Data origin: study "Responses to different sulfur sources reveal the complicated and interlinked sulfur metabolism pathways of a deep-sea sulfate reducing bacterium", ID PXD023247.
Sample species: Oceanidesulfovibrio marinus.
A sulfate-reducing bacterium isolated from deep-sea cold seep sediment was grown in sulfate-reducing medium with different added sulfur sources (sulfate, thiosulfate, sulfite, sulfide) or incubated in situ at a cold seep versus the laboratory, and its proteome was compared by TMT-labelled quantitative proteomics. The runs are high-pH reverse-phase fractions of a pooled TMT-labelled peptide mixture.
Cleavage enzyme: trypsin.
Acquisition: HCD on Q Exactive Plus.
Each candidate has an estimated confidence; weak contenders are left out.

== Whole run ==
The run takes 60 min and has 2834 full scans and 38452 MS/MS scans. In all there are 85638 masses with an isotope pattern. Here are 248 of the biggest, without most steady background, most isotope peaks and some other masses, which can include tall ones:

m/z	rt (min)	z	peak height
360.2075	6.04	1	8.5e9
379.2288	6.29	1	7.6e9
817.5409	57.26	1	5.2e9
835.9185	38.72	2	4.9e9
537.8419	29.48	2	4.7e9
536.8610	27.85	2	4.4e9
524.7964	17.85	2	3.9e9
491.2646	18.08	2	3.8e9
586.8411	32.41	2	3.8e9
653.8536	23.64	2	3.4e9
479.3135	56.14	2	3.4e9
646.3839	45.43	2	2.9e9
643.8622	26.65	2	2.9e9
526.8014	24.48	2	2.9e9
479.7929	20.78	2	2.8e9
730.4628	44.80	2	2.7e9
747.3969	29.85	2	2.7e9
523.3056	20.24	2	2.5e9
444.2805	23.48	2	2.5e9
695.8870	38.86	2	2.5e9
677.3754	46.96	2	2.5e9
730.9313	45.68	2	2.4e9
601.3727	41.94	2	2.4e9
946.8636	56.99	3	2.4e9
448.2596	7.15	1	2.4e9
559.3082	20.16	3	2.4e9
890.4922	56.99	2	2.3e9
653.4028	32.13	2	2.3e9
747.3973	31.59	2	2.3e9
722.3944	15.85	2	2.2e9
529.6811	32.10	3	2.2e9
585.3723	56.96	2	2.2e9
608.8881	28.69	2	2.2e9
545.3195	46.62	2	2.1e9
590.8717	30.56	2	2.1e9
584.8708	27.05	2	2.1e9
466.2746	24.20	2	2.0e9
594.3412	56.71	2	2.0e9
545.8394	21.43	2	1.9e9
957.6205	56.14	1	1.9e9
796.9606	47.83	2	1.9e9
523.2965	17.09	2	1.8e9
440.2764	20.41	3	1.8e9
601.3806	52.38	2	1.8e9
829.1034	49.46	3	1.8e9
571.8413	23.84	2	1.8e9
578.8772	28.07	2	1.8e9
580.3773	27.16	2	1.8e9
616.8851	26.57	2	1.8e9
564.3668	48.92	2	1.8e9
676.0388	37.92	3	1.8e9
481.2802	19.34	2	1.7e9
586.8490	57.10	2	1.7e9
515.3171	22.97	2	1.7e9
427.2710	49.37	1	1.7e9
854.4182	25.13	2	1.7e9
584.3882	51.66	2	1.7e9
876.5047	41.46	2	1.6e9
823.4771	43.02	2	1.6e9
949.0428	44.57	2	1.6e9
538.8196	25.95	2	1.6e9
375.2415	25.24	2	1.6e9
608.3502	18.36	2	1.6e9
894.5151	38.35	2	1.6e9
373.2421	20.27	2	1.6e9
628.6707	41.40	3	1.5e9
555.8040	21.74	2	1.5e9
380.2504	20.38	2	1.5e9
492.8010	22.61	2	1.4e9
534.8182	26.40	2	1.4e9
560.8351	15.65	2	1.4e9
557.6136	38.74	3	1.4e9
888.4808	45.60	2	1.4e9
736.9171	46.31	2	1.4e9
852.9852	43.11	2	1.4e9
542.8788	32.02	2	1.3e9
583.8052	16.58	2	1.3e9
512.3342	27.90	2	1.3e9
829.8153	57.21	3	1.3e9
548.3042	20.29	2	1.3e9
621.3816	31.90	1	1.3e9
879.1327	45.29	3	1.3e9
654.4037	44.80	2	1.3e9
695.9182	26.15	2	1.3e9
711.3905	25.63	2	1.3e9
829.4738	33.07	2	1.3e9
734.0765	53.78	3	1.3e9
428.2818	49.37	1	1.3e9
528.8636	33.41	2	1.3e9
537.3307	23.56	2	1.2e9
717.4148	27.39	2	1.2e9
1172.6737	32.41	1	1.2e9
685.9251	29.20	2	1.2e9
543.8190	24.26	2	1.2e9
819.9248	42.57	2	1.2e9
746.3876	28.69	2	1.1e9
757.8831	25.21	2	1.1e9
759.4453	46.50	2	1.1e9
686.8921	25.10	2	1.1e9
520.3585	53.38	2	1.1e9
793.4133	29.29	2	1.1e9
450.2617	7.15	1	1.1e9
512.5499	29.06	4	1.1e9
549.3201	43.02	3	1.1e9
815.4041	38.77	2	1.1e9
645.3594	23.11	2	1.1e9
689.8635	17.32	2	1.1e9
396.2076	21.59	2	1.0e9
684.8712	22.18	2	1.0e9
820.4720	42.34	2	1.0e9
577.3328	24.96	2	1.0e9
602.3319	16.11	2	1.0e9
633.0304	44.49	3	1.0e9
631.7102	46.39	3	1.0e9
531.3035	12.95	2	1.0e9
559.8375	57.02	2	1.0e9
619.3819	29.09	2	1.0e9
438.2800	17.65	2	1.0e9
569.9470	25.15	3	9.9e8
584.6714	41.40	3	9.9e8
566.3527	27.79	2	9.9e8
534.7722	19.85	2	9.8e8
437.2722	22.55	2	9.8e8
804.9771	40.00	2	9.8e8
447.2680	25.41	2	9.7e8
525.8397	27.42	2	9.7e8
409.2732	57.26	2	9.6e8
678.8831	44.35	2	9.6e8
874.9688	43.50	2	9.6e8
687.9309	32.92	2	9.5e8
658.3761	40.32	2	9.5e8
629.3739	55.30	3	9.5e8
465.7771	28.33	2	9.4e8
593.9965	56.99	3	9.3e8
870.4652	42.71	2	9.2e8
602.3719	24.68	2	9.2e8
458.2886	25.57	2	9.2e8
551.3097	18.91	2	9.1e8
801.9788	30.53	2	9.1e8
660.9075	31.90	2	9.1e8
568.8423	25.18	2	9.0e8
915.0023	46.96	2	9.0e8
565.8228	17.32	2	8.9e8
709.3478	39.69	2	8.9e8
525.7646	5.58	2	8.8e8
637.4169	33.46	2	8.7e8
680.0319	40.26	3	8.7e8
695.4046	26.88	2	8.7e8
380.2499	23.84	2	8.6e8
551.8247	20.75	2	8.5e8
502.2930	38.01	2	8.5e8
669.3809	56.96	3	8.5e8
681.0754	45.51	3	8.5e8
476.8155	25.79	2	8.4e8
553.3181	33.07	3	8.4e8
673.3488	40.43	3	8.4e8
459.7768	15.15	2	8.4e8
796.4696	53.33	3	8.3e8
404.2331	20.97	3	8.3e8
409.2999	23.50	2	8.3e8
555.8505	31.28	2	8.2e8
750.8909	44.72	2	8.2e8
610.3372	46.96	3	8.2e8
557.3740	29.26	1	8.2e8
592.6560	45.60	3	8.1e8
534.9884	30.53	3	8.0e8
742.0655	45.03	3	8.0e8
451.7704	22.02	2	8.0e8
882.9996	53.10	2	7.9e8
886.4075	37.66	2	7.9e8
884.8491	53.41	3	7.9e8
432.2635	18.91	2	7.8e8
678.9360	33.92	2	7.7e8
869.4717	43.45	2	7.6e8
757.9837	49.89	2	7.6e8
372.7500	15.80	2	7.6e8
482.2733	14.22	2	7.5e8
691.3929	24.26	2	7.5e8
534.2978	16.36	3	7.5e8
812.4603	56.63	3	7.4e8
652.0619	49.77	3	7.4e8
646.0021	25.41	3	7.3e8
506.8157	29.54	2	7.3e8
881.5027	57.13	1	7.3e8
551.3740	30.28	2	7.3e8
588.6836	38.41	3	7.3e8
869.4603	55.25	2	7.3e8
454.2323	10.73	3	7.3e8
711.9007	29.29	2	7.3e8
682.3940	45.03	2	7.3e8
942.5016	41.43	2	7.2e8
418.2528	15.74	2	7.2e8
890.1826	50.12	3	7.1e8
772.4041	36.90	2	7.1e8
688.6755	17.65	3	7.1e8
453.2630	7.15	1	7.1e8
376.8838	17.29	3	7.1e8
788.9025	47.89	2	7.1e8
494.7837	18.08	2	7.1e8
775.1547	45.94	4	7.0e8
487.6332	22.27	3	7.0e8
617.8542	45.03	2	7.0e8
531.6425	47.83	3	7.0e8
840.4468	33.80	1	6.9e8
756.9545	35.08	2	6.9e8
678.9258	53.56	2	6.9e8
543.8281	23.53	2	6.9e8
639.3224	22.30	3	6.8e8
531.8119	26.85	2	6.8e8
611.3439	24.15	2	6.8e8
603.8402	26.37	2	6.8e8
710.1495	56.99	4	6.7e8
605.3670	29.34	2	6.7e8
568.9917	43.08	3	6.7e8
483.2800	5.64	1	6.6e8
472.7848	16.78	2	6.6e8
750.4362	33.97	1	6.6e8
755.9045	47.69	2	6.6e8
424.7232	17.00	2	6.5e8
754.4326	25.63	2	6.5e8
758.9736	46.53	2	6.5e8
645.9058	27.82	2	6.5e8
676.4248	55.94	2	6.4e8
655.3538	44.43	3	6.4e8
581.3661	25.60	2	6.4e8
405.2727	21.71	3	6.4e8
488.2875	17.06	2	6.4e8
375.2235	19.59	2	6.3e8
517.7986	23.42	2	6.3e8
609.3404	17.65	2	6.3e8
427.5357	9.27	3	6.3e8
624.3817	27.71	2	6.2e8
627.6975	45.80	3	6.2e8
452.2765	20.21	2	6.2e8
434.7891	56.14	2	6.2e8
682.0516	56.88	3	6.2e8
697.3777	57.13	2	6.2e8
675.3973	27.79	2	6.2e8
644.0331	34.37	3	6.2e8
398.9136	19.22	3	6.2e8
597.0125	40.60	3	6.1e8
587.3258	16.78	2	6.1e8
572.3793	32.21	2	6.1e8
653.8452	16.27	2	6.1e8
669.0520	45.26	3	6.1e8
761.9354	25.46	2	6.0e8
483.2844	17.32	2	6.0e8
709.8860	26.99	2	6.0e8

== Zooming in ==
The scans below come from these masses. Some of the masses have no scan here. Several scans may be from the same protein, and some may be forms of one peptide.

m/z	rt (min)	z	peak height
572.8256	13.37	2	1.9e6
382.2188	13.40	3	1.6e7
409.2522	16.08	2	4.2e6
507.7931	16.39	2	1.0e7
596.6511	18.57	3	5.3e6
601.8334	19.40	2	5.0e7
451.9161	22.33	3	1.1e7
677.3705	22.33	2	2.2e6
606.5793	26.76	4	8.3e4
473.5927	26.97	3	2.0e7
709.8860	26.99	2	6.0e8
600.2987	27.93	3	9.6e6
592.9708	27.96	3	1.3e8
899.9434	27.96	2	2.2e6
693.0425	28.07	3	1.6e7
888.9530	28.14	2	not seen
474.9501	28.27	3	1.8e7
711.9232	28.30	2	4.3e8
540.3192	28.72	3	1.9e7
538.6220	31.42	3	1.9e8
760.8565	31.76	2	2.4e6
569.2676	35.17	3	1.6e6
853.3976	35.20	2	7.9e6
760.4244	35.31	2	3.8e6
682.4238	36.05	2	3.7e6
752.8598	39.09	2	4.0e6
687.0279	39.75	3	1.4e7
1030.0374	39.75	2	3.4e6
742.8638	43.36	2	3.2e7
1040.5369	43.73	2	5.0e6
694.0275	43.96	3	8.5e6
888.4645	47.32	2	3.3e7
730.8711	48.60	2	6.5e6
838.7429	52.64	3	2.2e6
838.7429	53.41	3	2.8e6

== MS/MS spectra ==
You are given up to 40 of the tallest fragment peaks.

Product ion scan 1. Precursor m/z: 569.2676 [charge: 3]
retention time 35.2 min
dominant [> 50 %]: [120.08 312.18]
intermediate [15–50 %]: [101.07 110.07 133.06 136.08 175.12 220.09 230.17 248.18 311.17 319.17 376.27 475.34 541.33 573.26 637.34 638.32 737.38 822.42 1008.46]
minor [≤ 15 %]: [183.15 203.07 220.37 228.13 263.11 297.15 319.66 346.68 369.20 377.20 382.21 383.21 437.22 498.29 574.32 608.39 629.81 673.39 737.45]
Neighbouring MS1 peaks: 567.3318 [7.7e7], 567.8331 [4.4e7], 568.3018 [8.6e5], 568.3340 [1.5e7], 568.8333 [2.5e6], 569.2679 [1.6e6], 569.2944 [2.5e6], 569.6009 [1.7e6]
Matched peaks: 133.06: y1, 220.09: y2, 1008.46: b6, 573.26: b7^2, 629.81: b8^2, 203.07: y2-NH3, 101.07: immonium Q, 110.07: immonium H, 136.08: immonium Y, 230.17: cleaved tag
Top hit: (+229.16)-DWEGYQHLPMSN
ID confidence: likely, 75%
Next best: other (unlikely, 25%)

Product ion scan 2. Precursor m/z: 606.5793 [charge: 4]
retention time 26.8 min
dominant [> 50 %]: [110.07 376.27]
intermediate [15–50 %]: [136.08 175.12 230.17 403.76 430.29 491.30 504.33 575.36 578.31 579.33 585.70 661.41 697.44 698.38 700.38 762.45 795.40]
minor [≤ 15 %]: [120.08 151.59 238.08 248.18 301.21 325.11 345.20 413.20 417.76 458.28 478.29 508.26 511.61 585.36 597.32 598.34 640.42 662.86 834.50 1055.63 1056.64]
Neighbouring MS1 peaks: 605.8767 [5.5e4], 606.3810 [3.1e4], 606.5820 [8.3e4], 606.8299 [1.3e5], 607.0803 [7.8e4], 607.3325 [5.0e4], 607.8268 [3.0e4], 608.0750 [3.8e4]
Matched peaks: 376.27: y1, 491.30: y2, 661.41: y4, 762.45: y5, 795.40: y12^2, 430.29: b2, 640.42: b4, 697.44: b5, 834.50: b6, 417.76: b6^2, 598.34: b9^2, 662.86: b10^2, 698.38: b11^2, 511.61: b12^3, 110.07: immonium H, 136.08: immonium Y, 230.17: cleaved tag
Top hit: (+229.16)-TVPLGHPYTEAHETGLDK(+229.16)
ID confidence: confident, 99%
Next best: none found

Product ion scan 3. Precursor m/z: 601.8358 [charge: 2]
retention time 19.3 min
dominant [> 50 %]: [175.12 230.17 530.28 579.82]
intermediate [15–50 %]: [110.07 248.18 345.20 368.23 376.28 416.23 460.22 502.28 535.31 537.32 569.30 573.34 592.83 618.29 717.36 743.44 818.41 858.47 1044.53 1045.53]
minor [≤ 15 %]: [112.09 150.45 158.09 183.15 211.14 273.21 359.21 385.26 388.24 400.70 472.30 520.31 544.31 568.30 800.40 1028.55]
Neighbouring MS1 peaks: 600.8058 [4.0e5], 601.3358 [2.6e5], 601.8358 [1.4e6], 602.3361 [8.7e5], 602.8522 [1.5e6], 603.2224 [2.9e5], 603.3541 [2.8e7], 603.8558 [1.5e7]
Matched peaks: 175.12: y1, 385.26: y3, 743.44: y7, 858.47: y8, 345.20: b1, 460.22: b2, 618.29: b4, 717.36: b5, 818.41: b6, 1028.55: b8, 158.09: y1-NH3, 368.23: y3-NH3, 800.40: b6-H2O, 592.83: precursor-H2O^2, 183.15: internal PL-CO, 211.14: internal PL, 112.09: immonium R-NH3, 230.17: cleaved tag
Top hit: (+229.16)-DDGTVTPLR
ID confidence: confident, 99%
Next best: none found

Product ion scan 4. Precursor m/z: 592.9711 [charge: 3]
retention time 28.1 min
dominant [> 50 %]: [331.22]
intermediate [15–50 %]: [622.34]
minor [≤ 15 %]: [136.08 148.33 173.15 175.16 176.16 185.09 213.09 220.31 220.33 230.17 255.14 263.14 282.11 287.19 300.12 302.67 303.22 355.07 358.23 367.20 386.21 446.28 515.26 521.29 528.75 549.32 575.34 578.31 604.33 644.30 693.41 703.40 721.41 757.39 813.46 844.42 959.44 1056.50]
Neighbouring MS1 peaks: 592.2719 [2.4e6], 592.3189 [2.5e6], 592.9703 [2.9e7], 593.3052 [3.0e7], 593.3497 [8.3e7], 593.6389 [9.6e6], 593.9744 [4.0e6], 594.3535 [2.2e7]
Matched peaks: 386.21: y4, 515.26: y5, 644.30: y6, 757.39: y7, 844.42: y8, 959.44: y9, 1056.50: y10, 528.75: y10^2, 358.23: b1, 521.29: b2, 622.34: b3, 721.41: b4, 255.14: y2-NH3, 604.33: b3-H2O, 703.40: b4-H2O, 693.41: a4, 282.11: internal PDS-H2O, 300.12: internal PDS, 136.08: immonium Y, 230.17: cleaved tag
Top hit: (+229.16)-QYTVPDSIEEGGPR
ID confidence: confident, 99%
Next best: none found

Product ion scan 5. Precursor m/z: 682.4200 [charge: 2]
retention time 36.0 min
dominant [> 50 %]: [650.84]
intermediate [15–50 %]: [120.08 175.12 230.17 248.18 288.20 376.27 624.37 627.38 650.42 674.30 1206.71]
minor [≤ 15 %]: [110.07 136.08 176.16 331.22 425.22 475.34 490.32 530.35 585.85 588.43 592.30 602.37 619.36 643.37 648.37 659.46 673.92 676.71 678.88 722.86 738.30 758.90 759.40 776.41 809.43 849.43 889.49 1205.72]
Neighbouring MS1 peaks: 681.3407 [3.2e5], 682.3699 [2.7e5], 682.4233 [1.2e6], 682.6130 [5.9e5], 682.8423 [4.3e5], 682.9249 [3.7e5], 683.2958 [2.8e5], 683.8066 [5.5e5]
Matched peaks: 376.27: y1, 475.34: y2, 588.43: y3, 659.46: y4, 331.22: b1, 592.30: b3, 776.41: b5, 889.49: b6, 230.17: cleaved tag
Top hit: (+229.16)-TC(+57.02)TIALVK(+229.16)
ID confidence: probable, 90%
Next best: none found

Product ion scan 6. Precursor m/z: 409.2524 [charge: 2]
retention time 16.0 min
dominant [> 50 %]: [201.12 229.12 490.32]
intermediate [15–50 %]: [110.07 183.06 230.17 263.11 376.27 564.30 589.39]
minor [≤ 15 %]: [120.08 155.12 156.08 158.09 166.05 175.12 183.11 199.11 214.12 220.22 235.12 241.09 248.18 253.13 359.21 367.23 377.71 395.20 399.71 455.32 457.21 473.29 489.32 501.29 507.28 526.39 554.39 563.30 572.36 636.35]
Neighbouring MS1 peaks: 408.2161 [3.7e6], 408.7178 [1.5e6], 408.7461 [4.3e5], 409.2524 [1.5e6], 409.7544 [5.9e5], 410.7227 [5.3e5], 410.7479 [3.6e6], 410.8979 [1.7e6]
Matched peaks: -
Top hit: not identified

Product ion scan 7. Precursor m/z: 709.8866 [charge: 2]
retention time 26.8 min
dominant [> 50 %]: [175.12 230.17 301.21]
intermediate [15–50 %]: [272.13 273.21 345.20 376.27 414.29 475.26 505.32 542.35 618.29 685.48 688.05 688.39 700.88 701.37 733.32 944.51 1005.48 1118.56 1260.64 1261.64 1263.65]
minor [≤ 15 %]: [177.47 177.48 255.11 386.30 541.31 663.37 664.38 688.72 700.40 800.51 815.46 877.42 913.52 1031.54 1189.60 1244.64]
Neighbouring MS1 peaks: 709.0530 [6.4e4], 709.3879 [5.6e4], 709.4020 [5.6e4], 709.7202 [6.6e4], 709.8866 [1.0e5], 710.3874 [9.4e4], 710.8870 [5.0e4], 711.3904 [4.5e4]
Matched peaks: 175.12: y1, 475.26: y4, 877.42: y7, 1005.48: y8, 1118.56: y9, 301.21: b1, 414.29: b2, 542.35: b3, 815.46: b5, 944.51: b6, 1031.54: b7, 1244.64: b9, 272.13: y2-NH3, 273.21: a1, 386.30: a2, 700.88: precursor-H2O^2, 701.37: precursor-NH3^2, 230.17: cleaved tag
Top hit: (+229.16)-AIQC(+57.02)LESVNR
ID confidence: confident, 99%
Next best: none found

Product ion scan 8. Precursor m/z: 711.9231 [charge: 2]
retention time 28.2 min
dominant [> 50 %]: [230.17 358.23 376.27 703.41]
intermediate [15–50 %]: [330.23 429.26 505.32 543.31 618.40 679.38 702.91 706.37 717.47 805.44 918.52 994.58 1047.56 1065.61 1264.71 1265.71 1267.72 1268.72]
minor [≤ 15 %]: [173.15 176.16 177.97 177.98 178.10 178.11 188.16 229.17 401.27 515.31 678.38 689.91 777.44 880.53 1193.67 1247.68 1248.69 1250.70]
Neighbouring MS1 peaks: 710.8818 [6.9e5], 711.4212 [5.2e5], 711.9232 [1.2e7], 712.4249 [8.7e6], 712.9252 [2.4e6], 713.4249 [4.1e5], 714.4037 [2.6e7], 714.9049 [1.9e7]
Matched peaks: 376.27: y1, 505.32: y2, 618.40: y3, 717.47: y4, 880.53: y5, 994.58: y6, 1065.61: y7, 358.23: b1, 429.26: b2, 543.31: b3, 706.37: b4, 805.44: b5, 918.52: b6, 1047.56: b7, 330.23: a1, 401.27: a2, 515.31: a3, 678.38: a4, 777.44: a5, 702.91: precursor-H2O^2, 703.41: precursor-NH3^2, 230.17: cleaved tag
Top hit: (+229.16)-QANYVLEK(+229.16)
ID confidence: confident, 99%
Next best: none found

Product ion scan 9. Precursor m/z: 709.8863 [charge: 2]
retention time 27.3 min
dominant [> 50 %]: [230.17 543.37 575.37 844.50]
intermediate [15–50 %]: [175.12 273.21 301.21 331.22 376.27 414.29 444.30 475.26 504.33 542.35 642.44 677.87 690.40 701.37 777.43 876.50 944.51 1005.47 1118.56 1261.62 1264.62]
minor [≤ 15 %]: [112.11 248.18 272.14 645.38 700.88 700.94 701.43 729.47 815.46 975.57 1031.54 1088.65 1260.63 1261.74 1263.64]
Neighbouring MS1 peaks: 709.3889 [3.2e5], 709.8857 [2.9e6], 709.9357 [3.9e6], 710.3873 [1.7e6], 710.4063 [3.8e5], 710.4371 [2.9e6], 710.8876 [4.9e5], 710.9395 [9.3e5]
Same precursor as scan 7. Shared peaks include scan 7's b3, b5, b6, b7, y1, y4, y8 and y9.
Matched peaks: 175.12: y1, 475.26: y4, 1005.47: y8, 1118.56: y9, 301.21: b1, 414.29: b2, 542.35: b3, 815.46: b5, 944.51: b6, 1031.54: b7, 272.14: y2-NH3, 273.21: a1, 700.88: precursor-H2O^2, 701.37: precursor-NH3^2, 230.17: cleaved tag
Top hit: (+229.16)-AIQC(+57.02)LESVNR
ID confidence: confident, 99%
Next best: none found

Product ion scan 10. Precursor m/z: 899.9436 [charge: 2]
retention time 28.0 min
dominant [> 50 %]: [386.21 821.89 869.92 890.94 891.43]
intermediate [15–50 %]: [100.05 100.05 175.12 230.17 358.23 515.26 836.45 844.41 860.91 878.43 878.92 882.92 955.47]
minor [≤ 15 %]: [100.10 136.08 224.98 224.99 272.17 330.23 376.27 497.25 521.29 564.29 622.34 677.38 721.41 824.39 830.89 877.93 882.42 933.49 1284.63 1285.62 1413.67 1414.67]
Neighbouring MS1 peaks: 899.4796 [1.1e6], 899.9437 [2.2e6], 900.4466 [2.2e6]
Compared with scan 4, this peptide measures about 21.98 Da heavier. Recurring here: that scan's b1, b2, b3, b4, y4, y5 and y8.
Matched peaks: 175.12: y1, 272.17: y2, 386.21: y4, 515.26: y5, 844.41: y8, 358.23: b1, 521.29: b2, 622.34: b3, 721.41: b4, 955.47: b6, 1284.63: b9, 1413.67: b10, 497.25: y5-H2O, 330.23: a1, 890.94: precursor-H2O^2, 891.43: precursor-NH3^2, 136.08: immonium Y, 230.17: cleaved tag, 1414.67: b10 isotope
Top hit: (+229.16)-QYTVPDSIEEGGPR + a sodium ion in place of a proton (+21.982 Da) (site open)
ID confidence: probable, 90%
Next best: none found

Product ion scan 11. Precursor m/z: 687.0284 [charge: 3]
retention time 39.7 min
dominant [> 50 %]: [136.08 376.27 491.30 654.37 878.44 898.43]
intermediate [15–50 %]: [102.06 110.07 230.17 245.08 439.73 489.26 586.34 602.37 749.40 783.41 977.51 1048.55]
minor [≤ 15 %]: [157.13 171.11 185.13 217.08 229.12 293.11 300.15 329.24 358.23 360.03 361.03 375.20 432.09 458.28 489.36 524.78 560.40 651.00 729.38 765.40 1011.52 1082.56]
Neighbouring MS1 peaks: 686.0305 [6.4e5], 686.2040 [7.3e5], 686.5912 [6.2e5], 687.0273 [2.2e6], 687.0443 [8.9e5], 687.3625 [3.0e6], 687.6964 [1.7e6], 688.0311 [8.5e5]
Matched peaks: 376.27: y1, 491.30: y2, 654.37: y3, 783.41: y4, 898.43: y5, 1011.52: y6, 1082.56: y7, 329.24: b1, 458.28: b2, 586.34: b3, 749.40: b4, 878.44: b5, 977.51: b6, 1048.55: b7, 765.40: y4-H2O, 157.13: internal AI-CO, 171.11: internal VA, 185.13: internal AI, 217.08: internal DE-CO, 229.12: internal EV, 245.08: internal DE, 293.11: internal YE, 300.15: internal EVA, 102.06: immonium E, 136.08: immonium Y, 230.17: cleaved tag
Top hit: (+229.16)-VEQYEVAIDEYDK(+229.16)
ID confidence: confident, 99%
Next best: none found

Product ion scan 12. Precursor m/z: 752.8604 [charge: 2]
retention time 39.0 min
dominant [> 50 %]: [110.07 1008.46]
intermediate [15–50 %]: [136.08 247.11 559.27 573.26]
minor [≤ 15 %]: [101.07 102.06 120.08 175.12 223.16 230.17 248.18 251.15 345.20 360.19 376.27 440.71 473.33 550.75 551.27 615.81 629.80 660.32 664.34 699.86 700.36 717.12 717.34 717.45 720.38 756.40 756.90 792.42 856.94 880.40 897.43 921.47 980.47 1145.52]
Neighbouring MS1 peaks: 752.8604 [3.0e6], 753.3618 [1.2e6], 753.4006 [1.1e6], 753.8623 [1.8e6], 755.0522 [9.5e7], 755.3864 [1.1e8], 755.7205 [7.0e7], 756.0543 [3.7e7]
Matched peaks: 247.11: y2, 360.19: y3, 345.20: b1, 660.32: b3, 717.34: b4, 880.40: b5, 1008.46: b6, 1145.52: b7, 573.26: b7^2, 629.80: b8^2, 980.47: a6, 223.16: internal HL-CO, 251.15: internal HL, 101.07: immonium Q, 102.06: immonium E, 110.07: immonium H, 136.08: immonium Y, 230.17: cleaved tag
Top hit: (+229.16)-DWEGYQHLPM
ID confidence: confident, 99%
Next best: none found

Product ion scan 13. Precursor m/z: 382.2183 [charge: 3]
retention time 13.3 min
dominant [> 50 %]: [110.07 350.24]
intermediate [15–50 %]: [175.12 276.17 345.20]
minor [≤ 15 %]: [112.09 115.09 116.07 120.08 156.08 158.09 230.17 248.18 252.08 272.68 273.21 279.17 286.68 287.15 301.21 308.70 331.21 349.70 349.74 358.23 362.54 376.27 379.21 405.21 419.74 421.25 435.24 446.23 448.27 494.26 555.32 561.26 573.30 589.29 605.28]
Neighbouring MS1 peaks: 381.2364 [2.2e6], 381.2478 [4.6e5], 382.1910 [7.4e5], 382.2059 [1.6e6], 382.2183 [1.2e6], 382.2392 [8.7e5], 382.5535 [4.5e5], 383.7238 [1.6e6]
Matched peaks: 175.12: y1, 276.17: y2, 405.21: y3, 573.30: y5, 287.15: y5^2, 286.68: b2^2, 435.24: b5^2, 158.09: y1-NH3, 555.32: b2-NH3, 112.09: immonium R-NH3, 230.17: cleaved tag
Top hit: (+229.16)-WRPAETR
ID confidence: confident, 98%
Next best: none found

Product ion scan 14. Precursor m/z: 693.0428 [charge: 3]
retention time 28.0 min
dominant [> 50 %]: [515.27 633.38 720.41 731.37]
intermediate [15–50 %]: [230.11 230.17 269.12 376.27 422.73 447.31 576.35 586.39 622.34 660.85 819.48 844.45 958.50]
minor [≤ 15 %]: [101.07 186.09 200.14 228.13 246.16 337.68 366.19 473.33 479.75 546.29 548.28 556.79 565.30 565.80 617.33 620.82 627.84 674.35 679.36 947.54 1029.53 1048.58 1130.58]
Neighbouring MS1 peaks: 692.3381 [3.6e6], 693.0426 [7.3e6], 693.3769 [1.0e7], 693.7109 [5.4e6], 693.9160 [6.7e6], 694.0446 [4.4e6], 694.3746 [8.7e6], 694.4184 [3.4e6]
Matched peaks: 376.27: y1, 447.31: y2, 576.35: y3, 633.38: y4, 720.41: y5, 819.48: y6, 947.54: y7, 1048.58: y8, 546.29: b3, 617.33: b4, 674.35: b5, 731.37: b6, 844.45: b7, 958.50: b8, 1029.53: b9, 1130.58: b10, 186.09: internal AN, 200.14: internal LN-CO, 228.13: internal LN, 230.11: internal TQ, 101.07: immonium Q, 230.17: cleaved tag
Top hit: (+229.16)-MANAGGLNATQVSGEAK(+229.16)
ID confidence: confident, 99%
Next best: none found

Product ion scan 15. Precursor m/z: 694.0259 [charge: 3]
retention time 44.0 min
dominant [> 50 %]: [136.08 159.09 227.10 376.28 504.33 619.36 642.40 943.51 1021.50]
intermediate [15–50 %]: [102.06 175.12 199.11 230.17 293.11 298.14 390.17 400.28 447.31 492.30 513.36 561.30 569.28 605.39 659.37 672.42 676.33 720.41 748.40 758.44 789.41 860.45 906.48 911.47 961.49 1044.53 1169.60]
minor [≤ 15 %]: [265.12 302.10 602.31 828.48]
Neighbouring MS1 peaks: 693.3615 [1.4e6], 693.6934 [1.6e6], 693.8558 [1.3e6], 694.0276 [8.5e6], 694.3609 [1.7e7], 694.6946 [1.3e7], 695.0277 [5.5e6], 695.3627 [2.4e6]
Matched peaks: 376.28: y1, 447.31: y2, 504.33: y3, 619.36: y4, 748.40: y5, 911.47: y6, 569.28: y8^2, 400.28: b2, 513.36: b3, 642.40: b4, 828.48: b5, 943.51: b6, 1169.60: b8, 199.11: internal PE-CO, 227.10: internal PE, 265.12: internal EY-CO, 293.11: internal EY, 302.10: internal EN(+0.98)G, 390.17: internal PEY, 102.06: immonium E, 136.08: immonium Y, 159.09: immonium W, 230.17: cleaved tag
Top hit: (+229.16)-AVLEWDPEYEN(+0.98)GAK(+229.16)
ID confidence: confident, 99%
Next best: none found

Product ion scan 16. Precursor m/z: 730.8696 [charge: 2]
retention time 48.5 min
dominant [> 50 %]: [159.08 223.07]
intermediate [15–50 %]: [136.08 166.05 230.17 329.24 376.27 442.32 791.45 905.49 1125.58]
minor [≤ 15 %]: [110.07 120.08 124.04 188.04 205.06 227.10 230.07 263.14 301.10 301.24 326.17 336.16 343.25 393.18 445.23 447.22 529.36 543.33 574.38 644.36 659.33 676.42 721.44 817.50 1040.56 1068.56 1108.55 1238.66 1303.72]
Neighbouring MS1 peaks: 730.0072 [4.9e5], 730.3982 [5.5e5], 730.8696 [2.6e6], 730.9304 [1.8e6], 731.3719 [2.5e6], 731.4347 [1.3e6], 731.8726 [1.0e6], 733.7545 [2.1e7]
Matched peaks: 166.05: y1, 223.07: y2, 336.16: y3, 393.18: y4, 329.24: b1, 442.32: b2, 529.36: b3, 676.42: b4, 791.45: b5, 905.49: b6, 1068.56: b7, 1125.58: b8, 1238.66: b9, 159.08: y2-CH4SO, 205.06: y2-H2O, 1108.55: b8-NH3, 301.24: a1, 1040.56: a7, 120.08: immonium F, 136.08: immonium Y, 230.17: cleaved tag
Top hit: (+229.16)-VISFDNYGIGM(+15.99)
ID confidence: confident, 99%
Next best: none found

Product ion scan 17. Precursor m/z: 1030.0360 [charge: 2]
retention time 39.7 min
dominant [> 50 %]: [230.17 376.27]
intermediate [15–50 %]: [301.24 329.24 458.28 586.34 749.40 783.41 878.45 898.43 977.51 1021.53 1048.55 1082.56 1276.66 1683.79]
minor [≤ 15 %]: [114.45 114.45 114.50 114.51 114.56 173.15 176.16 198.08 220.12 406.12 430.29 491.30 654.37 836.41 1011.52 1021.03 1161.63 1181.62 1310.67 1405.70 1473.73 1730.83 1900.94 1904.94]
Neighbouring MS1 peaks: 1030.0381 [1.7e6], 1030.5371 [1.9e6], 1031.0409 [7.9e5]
The same neutral mass as scan 11, at another charge and at about the same time. The peaks in common include scan 11's b7, y1, y2, y3, y4, y5, y6 and y7.
Matched peaks: 376.27: y1, 491.30: y2, 654.37: y3, 783.41: y4, 898.43: y5, 1011.52: y6, 1082.56: y7, 1181.62: y8, 1310.67: y9, 1473.73: y10, 1730.83: y12, 329.24: b1, 458.28: b2, 586.34: b3, 749.40: b4, 878.45: b5, 977.51: b6, 1048.55: b7, 1161.63: b8, 1276.66: b9, 1405.70: b10, 1683.79: b12, 301.24: a1, 430.29: a2, 1021.03: precursor-H2O^2, 1021.53: precursor-NH3^2, 230.17: cleaved tag
Top hit: (+229.16)-VEQYEVAIDEYDK(+229.16)
ID confidence: confident, 99%
Next best: none found

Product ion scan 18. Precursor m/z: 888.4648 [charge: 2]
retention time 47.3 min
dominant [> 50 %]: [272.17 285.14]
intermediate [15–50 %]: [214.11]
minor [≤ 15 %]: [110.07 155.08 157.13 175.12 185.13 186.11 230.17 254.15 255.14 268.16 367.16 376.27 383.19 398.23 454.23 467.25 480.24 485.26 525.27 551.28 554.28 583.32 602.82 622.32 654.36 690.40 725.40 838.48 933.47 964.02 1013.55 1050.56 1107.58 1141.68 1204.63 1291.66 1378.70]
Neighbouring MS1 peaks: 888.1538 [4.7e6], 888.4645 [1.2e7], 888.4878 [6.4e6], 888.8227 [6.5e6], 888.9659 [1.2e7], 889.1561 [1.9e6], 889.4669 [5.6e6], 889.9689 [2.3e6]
Matched peaks: -
Top hit: unknown

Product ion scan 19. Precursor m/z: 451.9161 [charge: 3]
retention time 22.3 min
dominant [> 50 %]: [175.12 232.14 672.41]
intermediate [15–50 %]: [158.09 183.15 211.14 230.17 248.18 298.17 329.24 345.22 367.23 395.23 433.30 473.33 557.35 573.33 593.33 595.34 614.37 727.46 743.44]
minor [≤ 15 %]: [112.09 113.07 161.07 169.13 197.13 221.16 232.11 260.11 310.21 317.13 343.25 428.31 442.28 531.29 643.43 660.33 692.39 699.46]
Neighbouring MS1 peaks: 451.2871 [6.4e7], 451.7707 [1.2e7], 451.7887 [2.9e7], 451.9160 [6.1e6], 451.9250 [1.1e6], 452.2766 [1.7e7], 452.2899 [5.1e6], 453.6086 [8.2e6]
Matched peaks: 175.12: y1, 531.29: y4, 660.33: y5, 367.23: b1, 595.34: b3, 298.17: b3^2, 158.09: y1-NH3, 112.09: immonium R-NH3, 230.17: cleaved tag
Top hit: (+229.16)-HLDVEELNR
ID confidence: confident, 99%
Next best: none found

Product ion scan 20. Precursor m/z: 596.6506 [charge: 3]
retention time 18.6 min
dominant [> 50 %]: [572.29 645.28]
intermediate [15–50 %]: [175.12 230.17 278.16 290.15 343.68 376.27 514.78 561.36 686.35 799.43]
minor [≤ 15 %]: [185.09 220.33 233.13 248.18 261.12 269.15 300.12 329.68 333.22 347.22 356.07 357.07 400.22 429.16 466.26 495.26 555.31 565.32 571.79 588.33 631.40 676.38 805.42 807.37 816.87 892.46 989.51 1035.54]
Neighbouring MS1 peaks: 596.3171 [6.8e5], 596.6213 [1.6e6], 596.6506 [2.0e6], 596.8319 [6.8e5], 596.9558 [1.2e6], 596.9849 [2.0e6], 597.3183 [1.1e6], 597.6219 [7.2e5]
Matched peaks: 376.27: y1, 561.36: y3, 676.38: y4, 805.42: y5, 892.46: y6, 989.51: y7, 495.26: y7^2, 555.31: b3, 278.16: b3^2, 686.35: b4, 343.68: b4^2, 799.43: b5, 400.22: b5^2, 269.15: b3-H2O^2, 429.16: internal PSED, 230.17: cleaved tag
Top hit: (+229.16)-SHTMLPSEDGQK(+229.16)
ID confidence: confident, 99%
Next best: none found

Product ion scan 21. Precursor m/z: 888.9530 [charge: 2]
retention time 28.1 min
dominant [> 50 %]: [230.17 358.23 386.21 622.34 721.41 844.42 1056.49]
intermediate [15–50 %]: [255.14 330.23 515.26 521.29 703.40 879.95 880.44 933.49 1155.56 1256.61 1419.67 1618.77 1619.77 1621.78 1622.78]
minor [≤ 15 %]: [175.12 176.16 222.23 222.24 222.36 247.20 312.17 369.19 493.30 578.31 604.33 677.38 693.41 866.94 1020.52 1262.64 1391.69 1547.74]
The same neutral mass as scan 4, in a different charge state and at about the same time. Recurring here: that scan's b1, b2, b3, b4, y4, y5, y8 and y10.
Matched peaks: 175.12: y1, 386.21: y4, 515.26: y5, 844.42: y8, 1056.49: y10, 1155.56: y11, 1256.61: y12, 1419.67: y13, 358.23: b1, 521.29: b2, 622.34: b3, 721.41: b4, 933.49: b6, 1020.52: b7, 1262.64: b9, 1391.69: b10, 255.14: y2-NH3, 312.17: y3-NH3, 369.19: y4-NH3, 604.33: b3-H2O, 703.40: b4-H2O, 330.23: a1, 493.30: a2, 693.41: a4, 879.95: precursor-H2O^2, 880.44: precursor-NH3^2, 230.17: cleaved tag
Top hit: (+229.16)-QYTVPDSIEEGGPR
ID confidence: confident, 99%
Next best: none found

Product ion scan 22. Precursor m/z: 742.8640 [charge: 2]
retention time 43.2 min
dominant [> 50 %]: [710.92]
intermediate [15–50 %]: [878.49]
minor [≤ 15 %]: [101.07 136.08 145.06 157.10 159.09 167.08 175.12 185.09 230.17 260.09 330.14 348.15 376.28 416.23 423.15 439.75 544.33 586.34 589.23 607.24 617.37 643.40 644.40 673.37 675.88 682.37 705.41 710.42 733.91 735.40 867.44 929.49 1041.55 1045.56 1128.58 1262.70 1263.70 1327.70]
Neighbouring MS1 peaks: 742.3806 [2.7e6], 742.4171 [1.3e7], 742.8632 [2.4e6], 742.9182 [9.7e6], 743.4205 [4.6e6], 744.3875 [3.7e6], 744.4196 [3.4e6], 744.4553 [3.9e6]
Matched peaks: 175.12: y1, 682.37: y5, 878.49: y7, 439.75: y7^2, 1041.55: y8, 1128.58: y9, 145.06: b2, 260.09: b3, 607.24: b6, 589.23: b6-H2O, 330.14: internal PSY-H2O, 348.15: internal PSY, 136.08: immonium Y
Top hit: SGDPSYPVFNFVR
ID confidence: confident, 99%
Next best: none found

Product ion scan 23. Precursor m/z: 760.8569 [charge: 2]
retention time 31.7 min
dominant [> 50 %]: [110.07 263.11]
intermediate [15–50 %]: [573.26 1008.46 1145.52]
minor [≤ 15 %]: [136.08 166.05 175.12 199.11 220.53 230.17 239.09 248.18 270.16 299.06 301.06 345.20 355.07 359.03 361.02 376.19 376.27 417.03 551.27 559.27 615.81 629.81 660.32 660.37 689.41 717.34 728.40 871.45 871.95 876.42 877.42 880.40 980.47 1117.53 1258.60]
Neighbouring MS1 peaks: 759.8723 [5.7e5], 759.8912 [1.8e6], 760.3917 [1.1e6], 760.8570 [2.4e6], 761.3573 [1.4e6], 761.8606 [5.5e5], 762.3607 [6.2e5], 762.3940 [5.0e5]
Against scan 12, this peptide measures about 15.99 Da heavier. The peaks in common include that scan's b1, b3, b4, b5, b6, b7, b7^2 and b8^2. Shifted by that mass: scan 12's y2 to 263.11, y3 to 376.19.
Matched peaks: 166.05: y1, 263.11: y2, 376.19: y3, 345.20: b1, 660.32: b3, 717.34: b4, 880.40: b5, 1008.46: b6, 1145.52: b7, 573.26: b7^2, 1258.60: b8, 629.81: b8^2, 199.11: y2-CH4SO, 980.47: a6, 1117.53: a7, 110.07: immonium H, 136.08: immonium Y, 230.17: cleaved tag
Top hit: (+229.16)-DWEGYQHLPM(+15.99)
ID confidence: confident, 99%
Next best: none found

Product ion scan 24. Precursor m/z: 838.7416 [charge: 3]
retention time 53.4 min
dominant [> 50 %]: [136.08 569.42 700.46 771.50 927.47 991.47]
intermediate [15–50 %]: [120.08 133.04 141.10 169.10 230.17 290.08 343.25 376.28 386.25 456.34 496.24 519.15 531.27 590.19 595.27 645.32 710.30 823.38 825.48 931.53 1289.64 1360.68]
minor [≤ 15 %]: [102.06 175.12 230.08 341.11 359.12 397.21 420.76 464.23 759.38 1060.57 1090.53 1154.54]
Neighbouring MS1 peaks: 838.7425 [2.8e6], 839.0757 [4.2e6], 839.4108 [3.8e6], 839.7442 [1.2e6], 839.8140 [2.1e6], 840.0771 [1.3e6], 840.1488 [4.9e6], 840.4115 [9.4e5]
Matched peaks: 175.12: y1, 595.27: y5, 710.30: y6, 823.38: y7, 991.47: y9, 496.24: y9^2, 1154.54: y10, 343.25: b1, 456.34: b2, 569.42: b3, 700.46: b4, 771.50: b5, 931.53: b6, 1060.57: b7, 1289.64: b9, 1360.68: b10, 531.27: y5-CH4SO, 759.38: y7-CH4SO, 927.47: y9-CH4SO, 1090.53: y10-CH4SO, 141.10: internal PA-CO, 169.10: internal PA, 230.08: internal ND, 290.08: internal C(+57.02)E, 341.11: internal END-H2O, 359.12: internal END, 397.21: internal PALD, 519.15: internal C(+57.02)END, 102.06: immonium E, 133.04: immonium C(cam), 136.08: immonium Y, 230.17: cleaved tag
Top hit: (+229.16)-ILIMAC(+57.02)ENDAYPALDMAAM(+15.99)R
ID confidence: likely, 80%
Next best: (+229.16)-ILIMAC(+57.02)ENDAYPALDM(+15.99)AAMR (unlikely, 20%)
Positional isomers that this scan does not fully resolve.

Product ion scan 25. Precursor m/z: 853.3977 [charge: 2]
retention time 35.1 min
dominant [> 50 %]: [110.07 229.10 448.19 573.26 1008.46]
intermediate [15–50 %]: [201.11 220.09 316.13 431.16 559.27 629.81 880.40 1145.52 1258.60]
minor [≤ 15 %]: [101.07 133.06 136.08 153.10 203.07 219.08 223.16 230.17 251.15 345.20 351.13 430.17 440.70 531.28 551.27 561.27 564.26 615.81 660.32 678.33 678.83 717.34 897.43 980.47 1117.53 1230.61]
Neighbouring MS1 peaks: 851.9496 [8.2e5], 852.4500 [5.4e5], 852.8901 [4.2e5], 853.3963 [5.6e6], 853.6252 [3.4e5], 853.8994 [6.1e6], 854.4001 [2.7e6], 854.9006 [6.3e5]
Relative to scan 12, this peptide measures about 201.07 Da heavier. Recurring here: scan 12's b1, b3, b4, b5, b6, b7, b7^2 and b8^2. Shifted by that mass: that scan's y2 to 448.19 (y4 here), y3 to 561.27 (y5 here).
Matched peaks: 133.06: y1, 220.09: y2, 351.13: y3, 448.19: y4, 561.27: y5, 345.20: b1, 531.28: b2, 660.32: b3, 717.34: b4, 880.40: b5, 1008.46: b6, 1145.52: b7, 573.26: b7^2, 1258.60: b8, 629.81: b8^2, 678.33: b9^2, 203.07: y2-NH3, 430.17: y4-H2O, 431.16: y4-NH3, 564.26: b7-H2O^2, 980.47: a6, 1117.53: a7, 1230.61: a8, 201.11: internal PM-CO, 219.08: internal MS, 223.16: internal HL-CO, 229.10: internal PM, 251.15: internal HL, 316.13: internal PMS, 101.07: immonium Q, 110.07: immonium H, 136.08: immonium Y, 230.17: cleaved tag, 678.83: b9^2 isotope
Top hit: (+229.16)-DWEGYQHLPMSN
ID confidence: confident, 99%
Next best: none found

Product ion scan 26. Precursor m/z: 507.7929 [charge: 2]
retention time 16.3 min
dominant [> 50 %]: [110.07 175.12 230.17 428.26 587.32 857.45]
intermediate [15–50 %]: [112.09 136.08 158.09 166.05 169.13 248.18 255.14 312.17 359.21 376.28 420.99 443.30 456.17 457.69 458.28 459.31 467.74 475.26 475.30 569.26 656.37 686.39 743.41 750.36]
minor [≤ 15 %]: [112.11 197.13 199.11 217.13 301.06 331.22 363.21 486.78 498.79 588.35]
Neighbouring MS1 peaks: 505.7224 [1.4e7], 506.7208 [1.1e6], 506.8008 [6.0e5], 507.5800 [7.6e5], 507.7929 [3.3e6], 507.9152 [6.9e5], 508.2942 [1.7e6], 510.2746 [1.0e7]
Matched peaks: 175.12: y1, 428.26: y4, 656.37: y6, 359.21: b1, 458.28: b2, 587.32: b3, 686.39: b4, 743.41: b5, 158.09: y1-NH3, 255.14: y2-NH3, 312.17: y3-NH3, 331.22: a1, 498.79: precursor-H2O^2, 112.09: immonium R-NH3, 230.17: cleaved tag
Top hit: (+229.16)-EVEVGPR
ID confidence: confident, 99%
Next best: none found

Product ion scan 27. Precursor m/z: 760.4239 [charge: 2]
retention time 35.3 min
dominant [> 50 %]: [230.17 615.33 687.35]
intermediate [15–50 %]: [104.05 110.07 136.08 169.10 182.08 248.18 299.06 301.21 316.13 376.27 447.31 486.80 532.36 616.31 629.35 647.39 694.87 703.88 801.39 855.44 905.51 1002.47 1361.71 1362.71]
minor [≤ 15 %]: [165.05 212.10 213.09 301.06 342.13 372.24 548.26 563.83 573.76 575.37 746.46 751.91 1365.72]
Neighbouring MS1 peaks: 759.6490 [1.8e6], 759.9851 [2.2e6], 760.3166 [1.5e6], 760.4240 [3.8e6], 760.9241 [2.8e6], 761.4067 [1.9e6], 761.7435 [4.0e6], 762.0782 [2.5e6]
Matched peaks: 548.26: y5, 905.51: y6, 301.21: b1, 372.24: b2, 615.33: b4, 486.80: b5^2, 563.83: b7^2, 629.35: b8^2, 694.87: b9^2, 751.91: precursor-NH3^2, 104.05: immonium M, 230.17: cleaved tag
Top hit: (+229.16)-AAQDK(+229.16)PGMML
ID confidence: confident, 99%
Next best: none found

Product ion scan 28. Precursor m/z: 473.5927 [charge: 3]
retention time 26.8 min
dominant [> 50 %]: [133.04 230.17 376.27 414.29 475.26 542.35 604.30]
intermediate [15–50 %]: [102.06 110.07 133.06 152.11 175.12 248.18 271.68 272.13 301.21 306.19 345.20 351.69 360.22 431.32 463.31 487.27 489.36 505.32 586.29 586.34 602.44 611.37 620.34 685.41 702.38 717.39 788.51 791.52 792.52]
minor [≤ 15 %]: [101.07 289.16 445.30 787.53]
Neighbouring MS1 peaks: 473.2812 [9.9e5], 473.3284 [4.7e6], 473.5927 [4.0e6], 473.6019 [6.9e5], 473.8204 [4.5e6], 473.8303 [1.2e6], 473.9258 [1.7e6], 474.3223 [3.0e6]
The same neutral mass as scan 9, in a different charge state and at about the same time. Recurring here: scan 9's b1, b2, b3, y1 and y4.
Matched peaks: 175.12: y1, 289.16: y2, 475.26: y4, 604.30: y5, 717.39: y6, 301.21: b1, 414.29: b2, 542.35: b3, 702.38: b4, 272.13: y2-NH3, 586.29: y5-H2O, 101.07: immonium Q, 102.06: immonium E, 133.04: immonium C(cam), 230.17: cleaved tag
Top hit: (+229.16)-AIQC(+57.02)LESVNR
ID confidence: confident, 99%
Next best: none found

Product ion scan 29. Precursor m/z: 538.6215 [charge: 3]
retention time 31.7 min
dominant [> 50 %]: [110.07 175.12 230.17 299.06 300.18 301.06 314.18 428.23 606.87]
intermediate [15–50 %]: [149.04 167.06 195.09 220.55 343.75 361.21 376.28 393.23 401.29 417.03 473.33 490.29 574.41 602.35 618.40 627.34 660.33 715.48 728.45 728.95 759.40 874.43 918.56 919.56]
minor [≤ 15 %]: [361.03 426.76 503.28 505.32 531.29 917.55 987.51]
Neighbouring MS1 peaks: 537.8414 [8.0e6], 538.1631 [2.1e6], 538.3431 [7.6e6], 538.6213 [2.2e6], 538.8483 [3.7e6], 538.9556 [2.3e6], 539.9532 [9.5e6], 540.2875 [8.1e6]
Against scan 19, this peptide measures about 260.12 Da heavier. Shared peaks include that scan's y1, y4 and y5. Moved by the same mass, divided by the ion's charge: scan 19's b1 to 627.34 (b3 here), b3^2 to 428.23 (b5^2 here).
Matched peaks: 175.12: y1, 531.29: y4, 660.33: y5, 759.40: y6, 874.43: y7, 987.51: y8, 393.23: b1, 490.29: b2, 627.34: b3, 314.18: b3^2, 428.23: b5^2, 110.07: immonium H, 230.17: cleaved tag
Top hit: (+229.16)-YPHLDVEELNR
ID confidence: confident, 99%
Next best: none found

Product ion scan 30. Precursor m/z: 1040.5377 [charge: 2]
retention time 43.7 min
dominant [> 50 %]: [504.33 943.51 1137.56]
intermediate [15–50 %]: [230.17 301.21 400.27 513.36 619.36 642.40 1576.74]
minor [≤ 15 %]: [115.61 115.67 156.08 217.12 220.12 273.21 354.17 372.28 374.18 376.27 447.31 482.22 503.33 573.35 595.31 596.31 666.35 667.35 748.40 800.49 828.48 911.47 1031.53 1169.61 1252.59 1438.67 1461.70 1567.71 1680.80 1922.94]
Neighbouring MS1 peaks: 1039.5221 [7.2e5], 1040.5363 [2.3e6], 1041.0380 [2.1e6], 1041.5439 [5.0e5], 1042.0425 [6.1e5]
The same neutral mass as scan 15, at another charge and at about the same time. Shared peaks include scan 15's b6, b8, y1, y2, y3, y4, y5 and y6.
Matched peaks: 376.27: y1, 447.31: y2, 504.33: y3, 619.36: y4, 748.40: y5, 911.47: y6, 1137.56: y8, 1252.59: y9, 1438.67: y10, 1567.71: y11, 1680.80: y12, 301.21: b1, 400.27: b2, 513.36: b3, 642.40: b4, 828.48: b5, 943.51: b6, 1169.61: b8, 1461.70: b10, 1576.74: b11, 273.21: a1, 372.28: a2, 800.49: a5, 1031.53: precursor-H2O^2, 230.17: cleaved tag
Top hit: (+229.16)-AVLEWDPEYEN(+0.98)GAK(+229.16)
ID confidence: confident, 99%
Next best: none found

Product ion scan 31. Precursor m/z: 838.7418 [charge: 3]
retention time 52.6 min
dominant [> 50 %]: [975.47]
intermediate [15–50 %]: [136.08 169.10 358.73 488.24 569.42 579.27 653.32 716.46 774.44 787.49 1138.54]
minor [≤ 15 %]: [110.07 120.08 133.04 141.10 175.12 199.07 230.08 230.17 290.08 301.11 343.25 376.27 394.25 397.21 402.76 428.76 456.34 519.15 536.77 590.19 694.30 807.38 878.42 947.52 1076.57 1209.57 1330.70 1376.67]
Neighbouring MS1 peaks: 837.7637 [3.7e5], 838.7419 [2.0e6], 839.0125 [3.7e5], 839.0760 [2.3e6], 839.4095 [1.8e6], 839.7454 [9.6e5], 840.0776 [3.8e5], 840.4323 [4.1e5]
Matched peaks: 175.12: y1, 579.27: y5, 694.30: y6, 807.38: y7, 878.42: y8, 975.47: y9, 488.24: y9^2, 1138.54: y10, 1209.57: y11, 343.25: b1, 456.34: b2, 569.42: b3, 716.46: b4, 787.49: b5, 947.52: b6, 1076.57: b7, 1376.67: b10, 141.10: internal PA-CO, 169.10: internal PA, 230.08: internal ND, 290.08: internal C(+57.02)E, 301.11: internal NDA, 397.21: internal PALD, 519.15: internal C(+57.02)END, 133.04: immonium C(cam), 136.08: immonium Y, 230.17: cleaved tag
Top hit: (+229.16)-ILIM(+15.99)AC(+57.02)ENDAYPALDMAAMR
ID confidence: confident, 99%
Next best: none found

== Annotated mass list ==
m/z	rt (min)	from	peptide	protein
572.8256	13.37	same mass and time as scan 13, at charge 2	(+229.16)-WRPAETR	Phage portal protein (A0ABX6NCI9)
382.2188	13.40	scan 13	(+229.16)-WRPAETR	Phage portal protein (A0ABX6NCI9)
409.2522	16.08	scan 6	unknown	-
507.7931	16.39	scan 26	(+229.16)-EVEVGPR	Phage portal protein (A0ABX6NCI9)
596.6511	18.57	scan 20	(+229.16)-SHTMLPSEDGQK(+229.16)	Hydrogenase iron-sulfur subunit (A0ABX6NEY9)
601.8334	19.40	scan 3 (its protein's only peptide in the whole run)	(+229.16)-DDGTVTPLR	Chemotaxis protein (A0A6P1ZE19) (rests on one peptide)
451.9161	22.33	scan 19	(+229.16)-HLDVEELNR	Hydrogenase iron-sulfur subunit (A0ABX6NEY9)
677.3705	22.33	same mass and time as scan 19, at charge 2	(+229.16)-HLDVEELNR	Hydrogenase iron-sulfur subunit (A0ABX6NEY9)
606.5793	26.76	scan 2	(+229.16)-TVPLGHPYTEAHETGLDK(+229.16)	Hydrogenase iron-sulfur subunit (A0ABX6NEY9)
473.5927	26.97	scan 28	(+229.16)-AIQC(+57.02)LESVNR	Hydrogenase iron-sulfur subunit (A0ABX6NEY9)
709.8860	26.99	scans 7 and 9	(+229.16)-AIQC(+57.02)LESVNR	Hydrogenase iron-sulfur subunit (A0ABX6NEY9)
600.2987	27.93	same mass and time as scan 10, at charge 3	(+229.16)-QYTVPDSIEEGGPR with a sodium ion in place of a proton (+21.982 Da) (unlocalised)	Hydrogenase iron-sulfur subunit (A0ABX6NEY9)
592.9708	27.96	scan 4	(+229.16)-QYTVPDSIEEGGPR	Hydrogenase iron-sulfur subunit (A0ABX6NEY9)
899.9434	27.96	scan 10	(+229.16)-QYTVPDSIEEGGPR with a sodium ion in place of a proton (+21.982 Da) (unlocalised)	Hydrogenase iron-sulfur subunit (A0ABX6NEY9)
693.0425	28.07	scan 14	(+229.16)-MANAGGLNATQVSGEAK(+229.16)	Phage portal protein (A0ABX6NCI9)
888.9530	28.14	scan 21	(+229.16)-QYTVPDSIEEGGPR	Hydrogenase iron-sulfur subunit (A0ABX6NEY9)
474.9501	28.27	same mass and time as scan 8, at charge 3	(+229.16)-QANYVLEK(+229.16)	Hydrogenase iron-sulfur subunit (A0ABX6NEY9)
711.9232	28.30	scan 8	(+229.16)-QANYVLEK(+229.16)	Hydrogenase iron-sulfur subunit (A0ABX6NEY9)
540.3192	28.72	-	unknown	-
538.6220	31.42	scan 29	(+229.16)-YPHLDVEELNR	Hydrogenase iron-sulfur subunit (A0ABX6NEY9)
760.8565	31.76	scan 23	(+229.16)-DWEGYQHLPM(+15.99)	Hydrogenase iron-sulfur subunit (A0ABX6NEY9)
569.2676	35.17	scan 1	(+229.16)-DWEGYQHLPMSN (uncertain)	Hydrogenase iron-sulfur subunit (A0ABX6NEY9), if the peptide is right
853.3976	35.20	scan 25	(+229.16)-DWEGYQHLPMSN	Hydrogenase iron-sulfur subunit (A0ABX6NEY9)
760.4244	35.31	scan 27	(+229.16)-AAQDK(+229.16)PGMML	Hydrogenase iron-sulfur subunit (A0ABX6NEY9)
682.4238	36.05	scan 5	(+229.16)-TC(+57.02)TIALVK(+229.16)	histidine kinase (A0A6P1ZPX5)
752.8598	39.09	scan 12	(+229.16)-DWEGYQHLPM	Hydrogenase iron-sulfur subunit (A0ABX6NEY9)
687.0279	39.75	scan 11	(+229.16)-VEQYEVAIDEYDK(+229.16)	Hydrogenase iron-sulfur subunit (A0ABX6NEY9)
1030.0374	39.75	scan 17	(+229.16)-VEQYEVAIDEYDK(+229.16)	Hydrogenase iron-sulfur subunit (A0ABX6NEY9)
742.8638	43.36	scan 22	SGDPSYPVFNFVR	Hydrogenase iron-sulfur subunit (A0ABX6NEY9)
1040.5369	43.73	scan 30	(+229.16)-AVLEWDPEYEN(+0.98)GAK(+229.16)	Phage portal protein (A0ABX6NCI9)
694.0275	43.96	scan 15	(+229.16)-AVLEWDPEYEN(+0.98)GAK(+229.16)	Phage portal protein (A0ABX6NCI9)
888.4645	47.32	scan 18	unknown	-
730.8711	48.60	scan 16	(+229.16)-VISFDNYGIGM(+15.99)	Hydrogenase iron-sulfur subunit (A0ABX6NEY9)
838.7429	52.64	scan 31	(+229.16)-ILIM(+15.99)AC(+57.02)ENDAYPALDMAAMR	Hydrogenase iron-sulfur subunit (A0ABX6NEY9)
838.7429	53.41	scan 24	(+229.16)-ILIMAC(+57.02)ENDAYPALDMAAM(+15.99)R (site uncertain)	Hydrogenase iron-sulfur subunit (A0ABX6NEY9)

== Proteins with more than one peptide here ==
- Scans 2, 4, 7, 8, 9, 10, 11, 12, 16, 17, 19, 20, 21, 22, 23, 24, 25, 27, 28, 29 and 31: 14 peptides of Hydrogenase iron-sulfur subunit (E8L03_09640, A0ABX6NEY9). These scans cover residues 40-51, 137-147, 191-208, 354-365, 375-382, 407-416, 529-538, 546-558, 603-613, 620-653 and 731-743 of its 766 residues. Scan 1 may belong here too.
- Scans 13, 14, 15, 26 and 30: 4 peptides of Phage portal protein (E8L03_00360, A0ABX6NCI9). These scans cover residues 195-201, 285-305 and 334-350 of its 462 residues.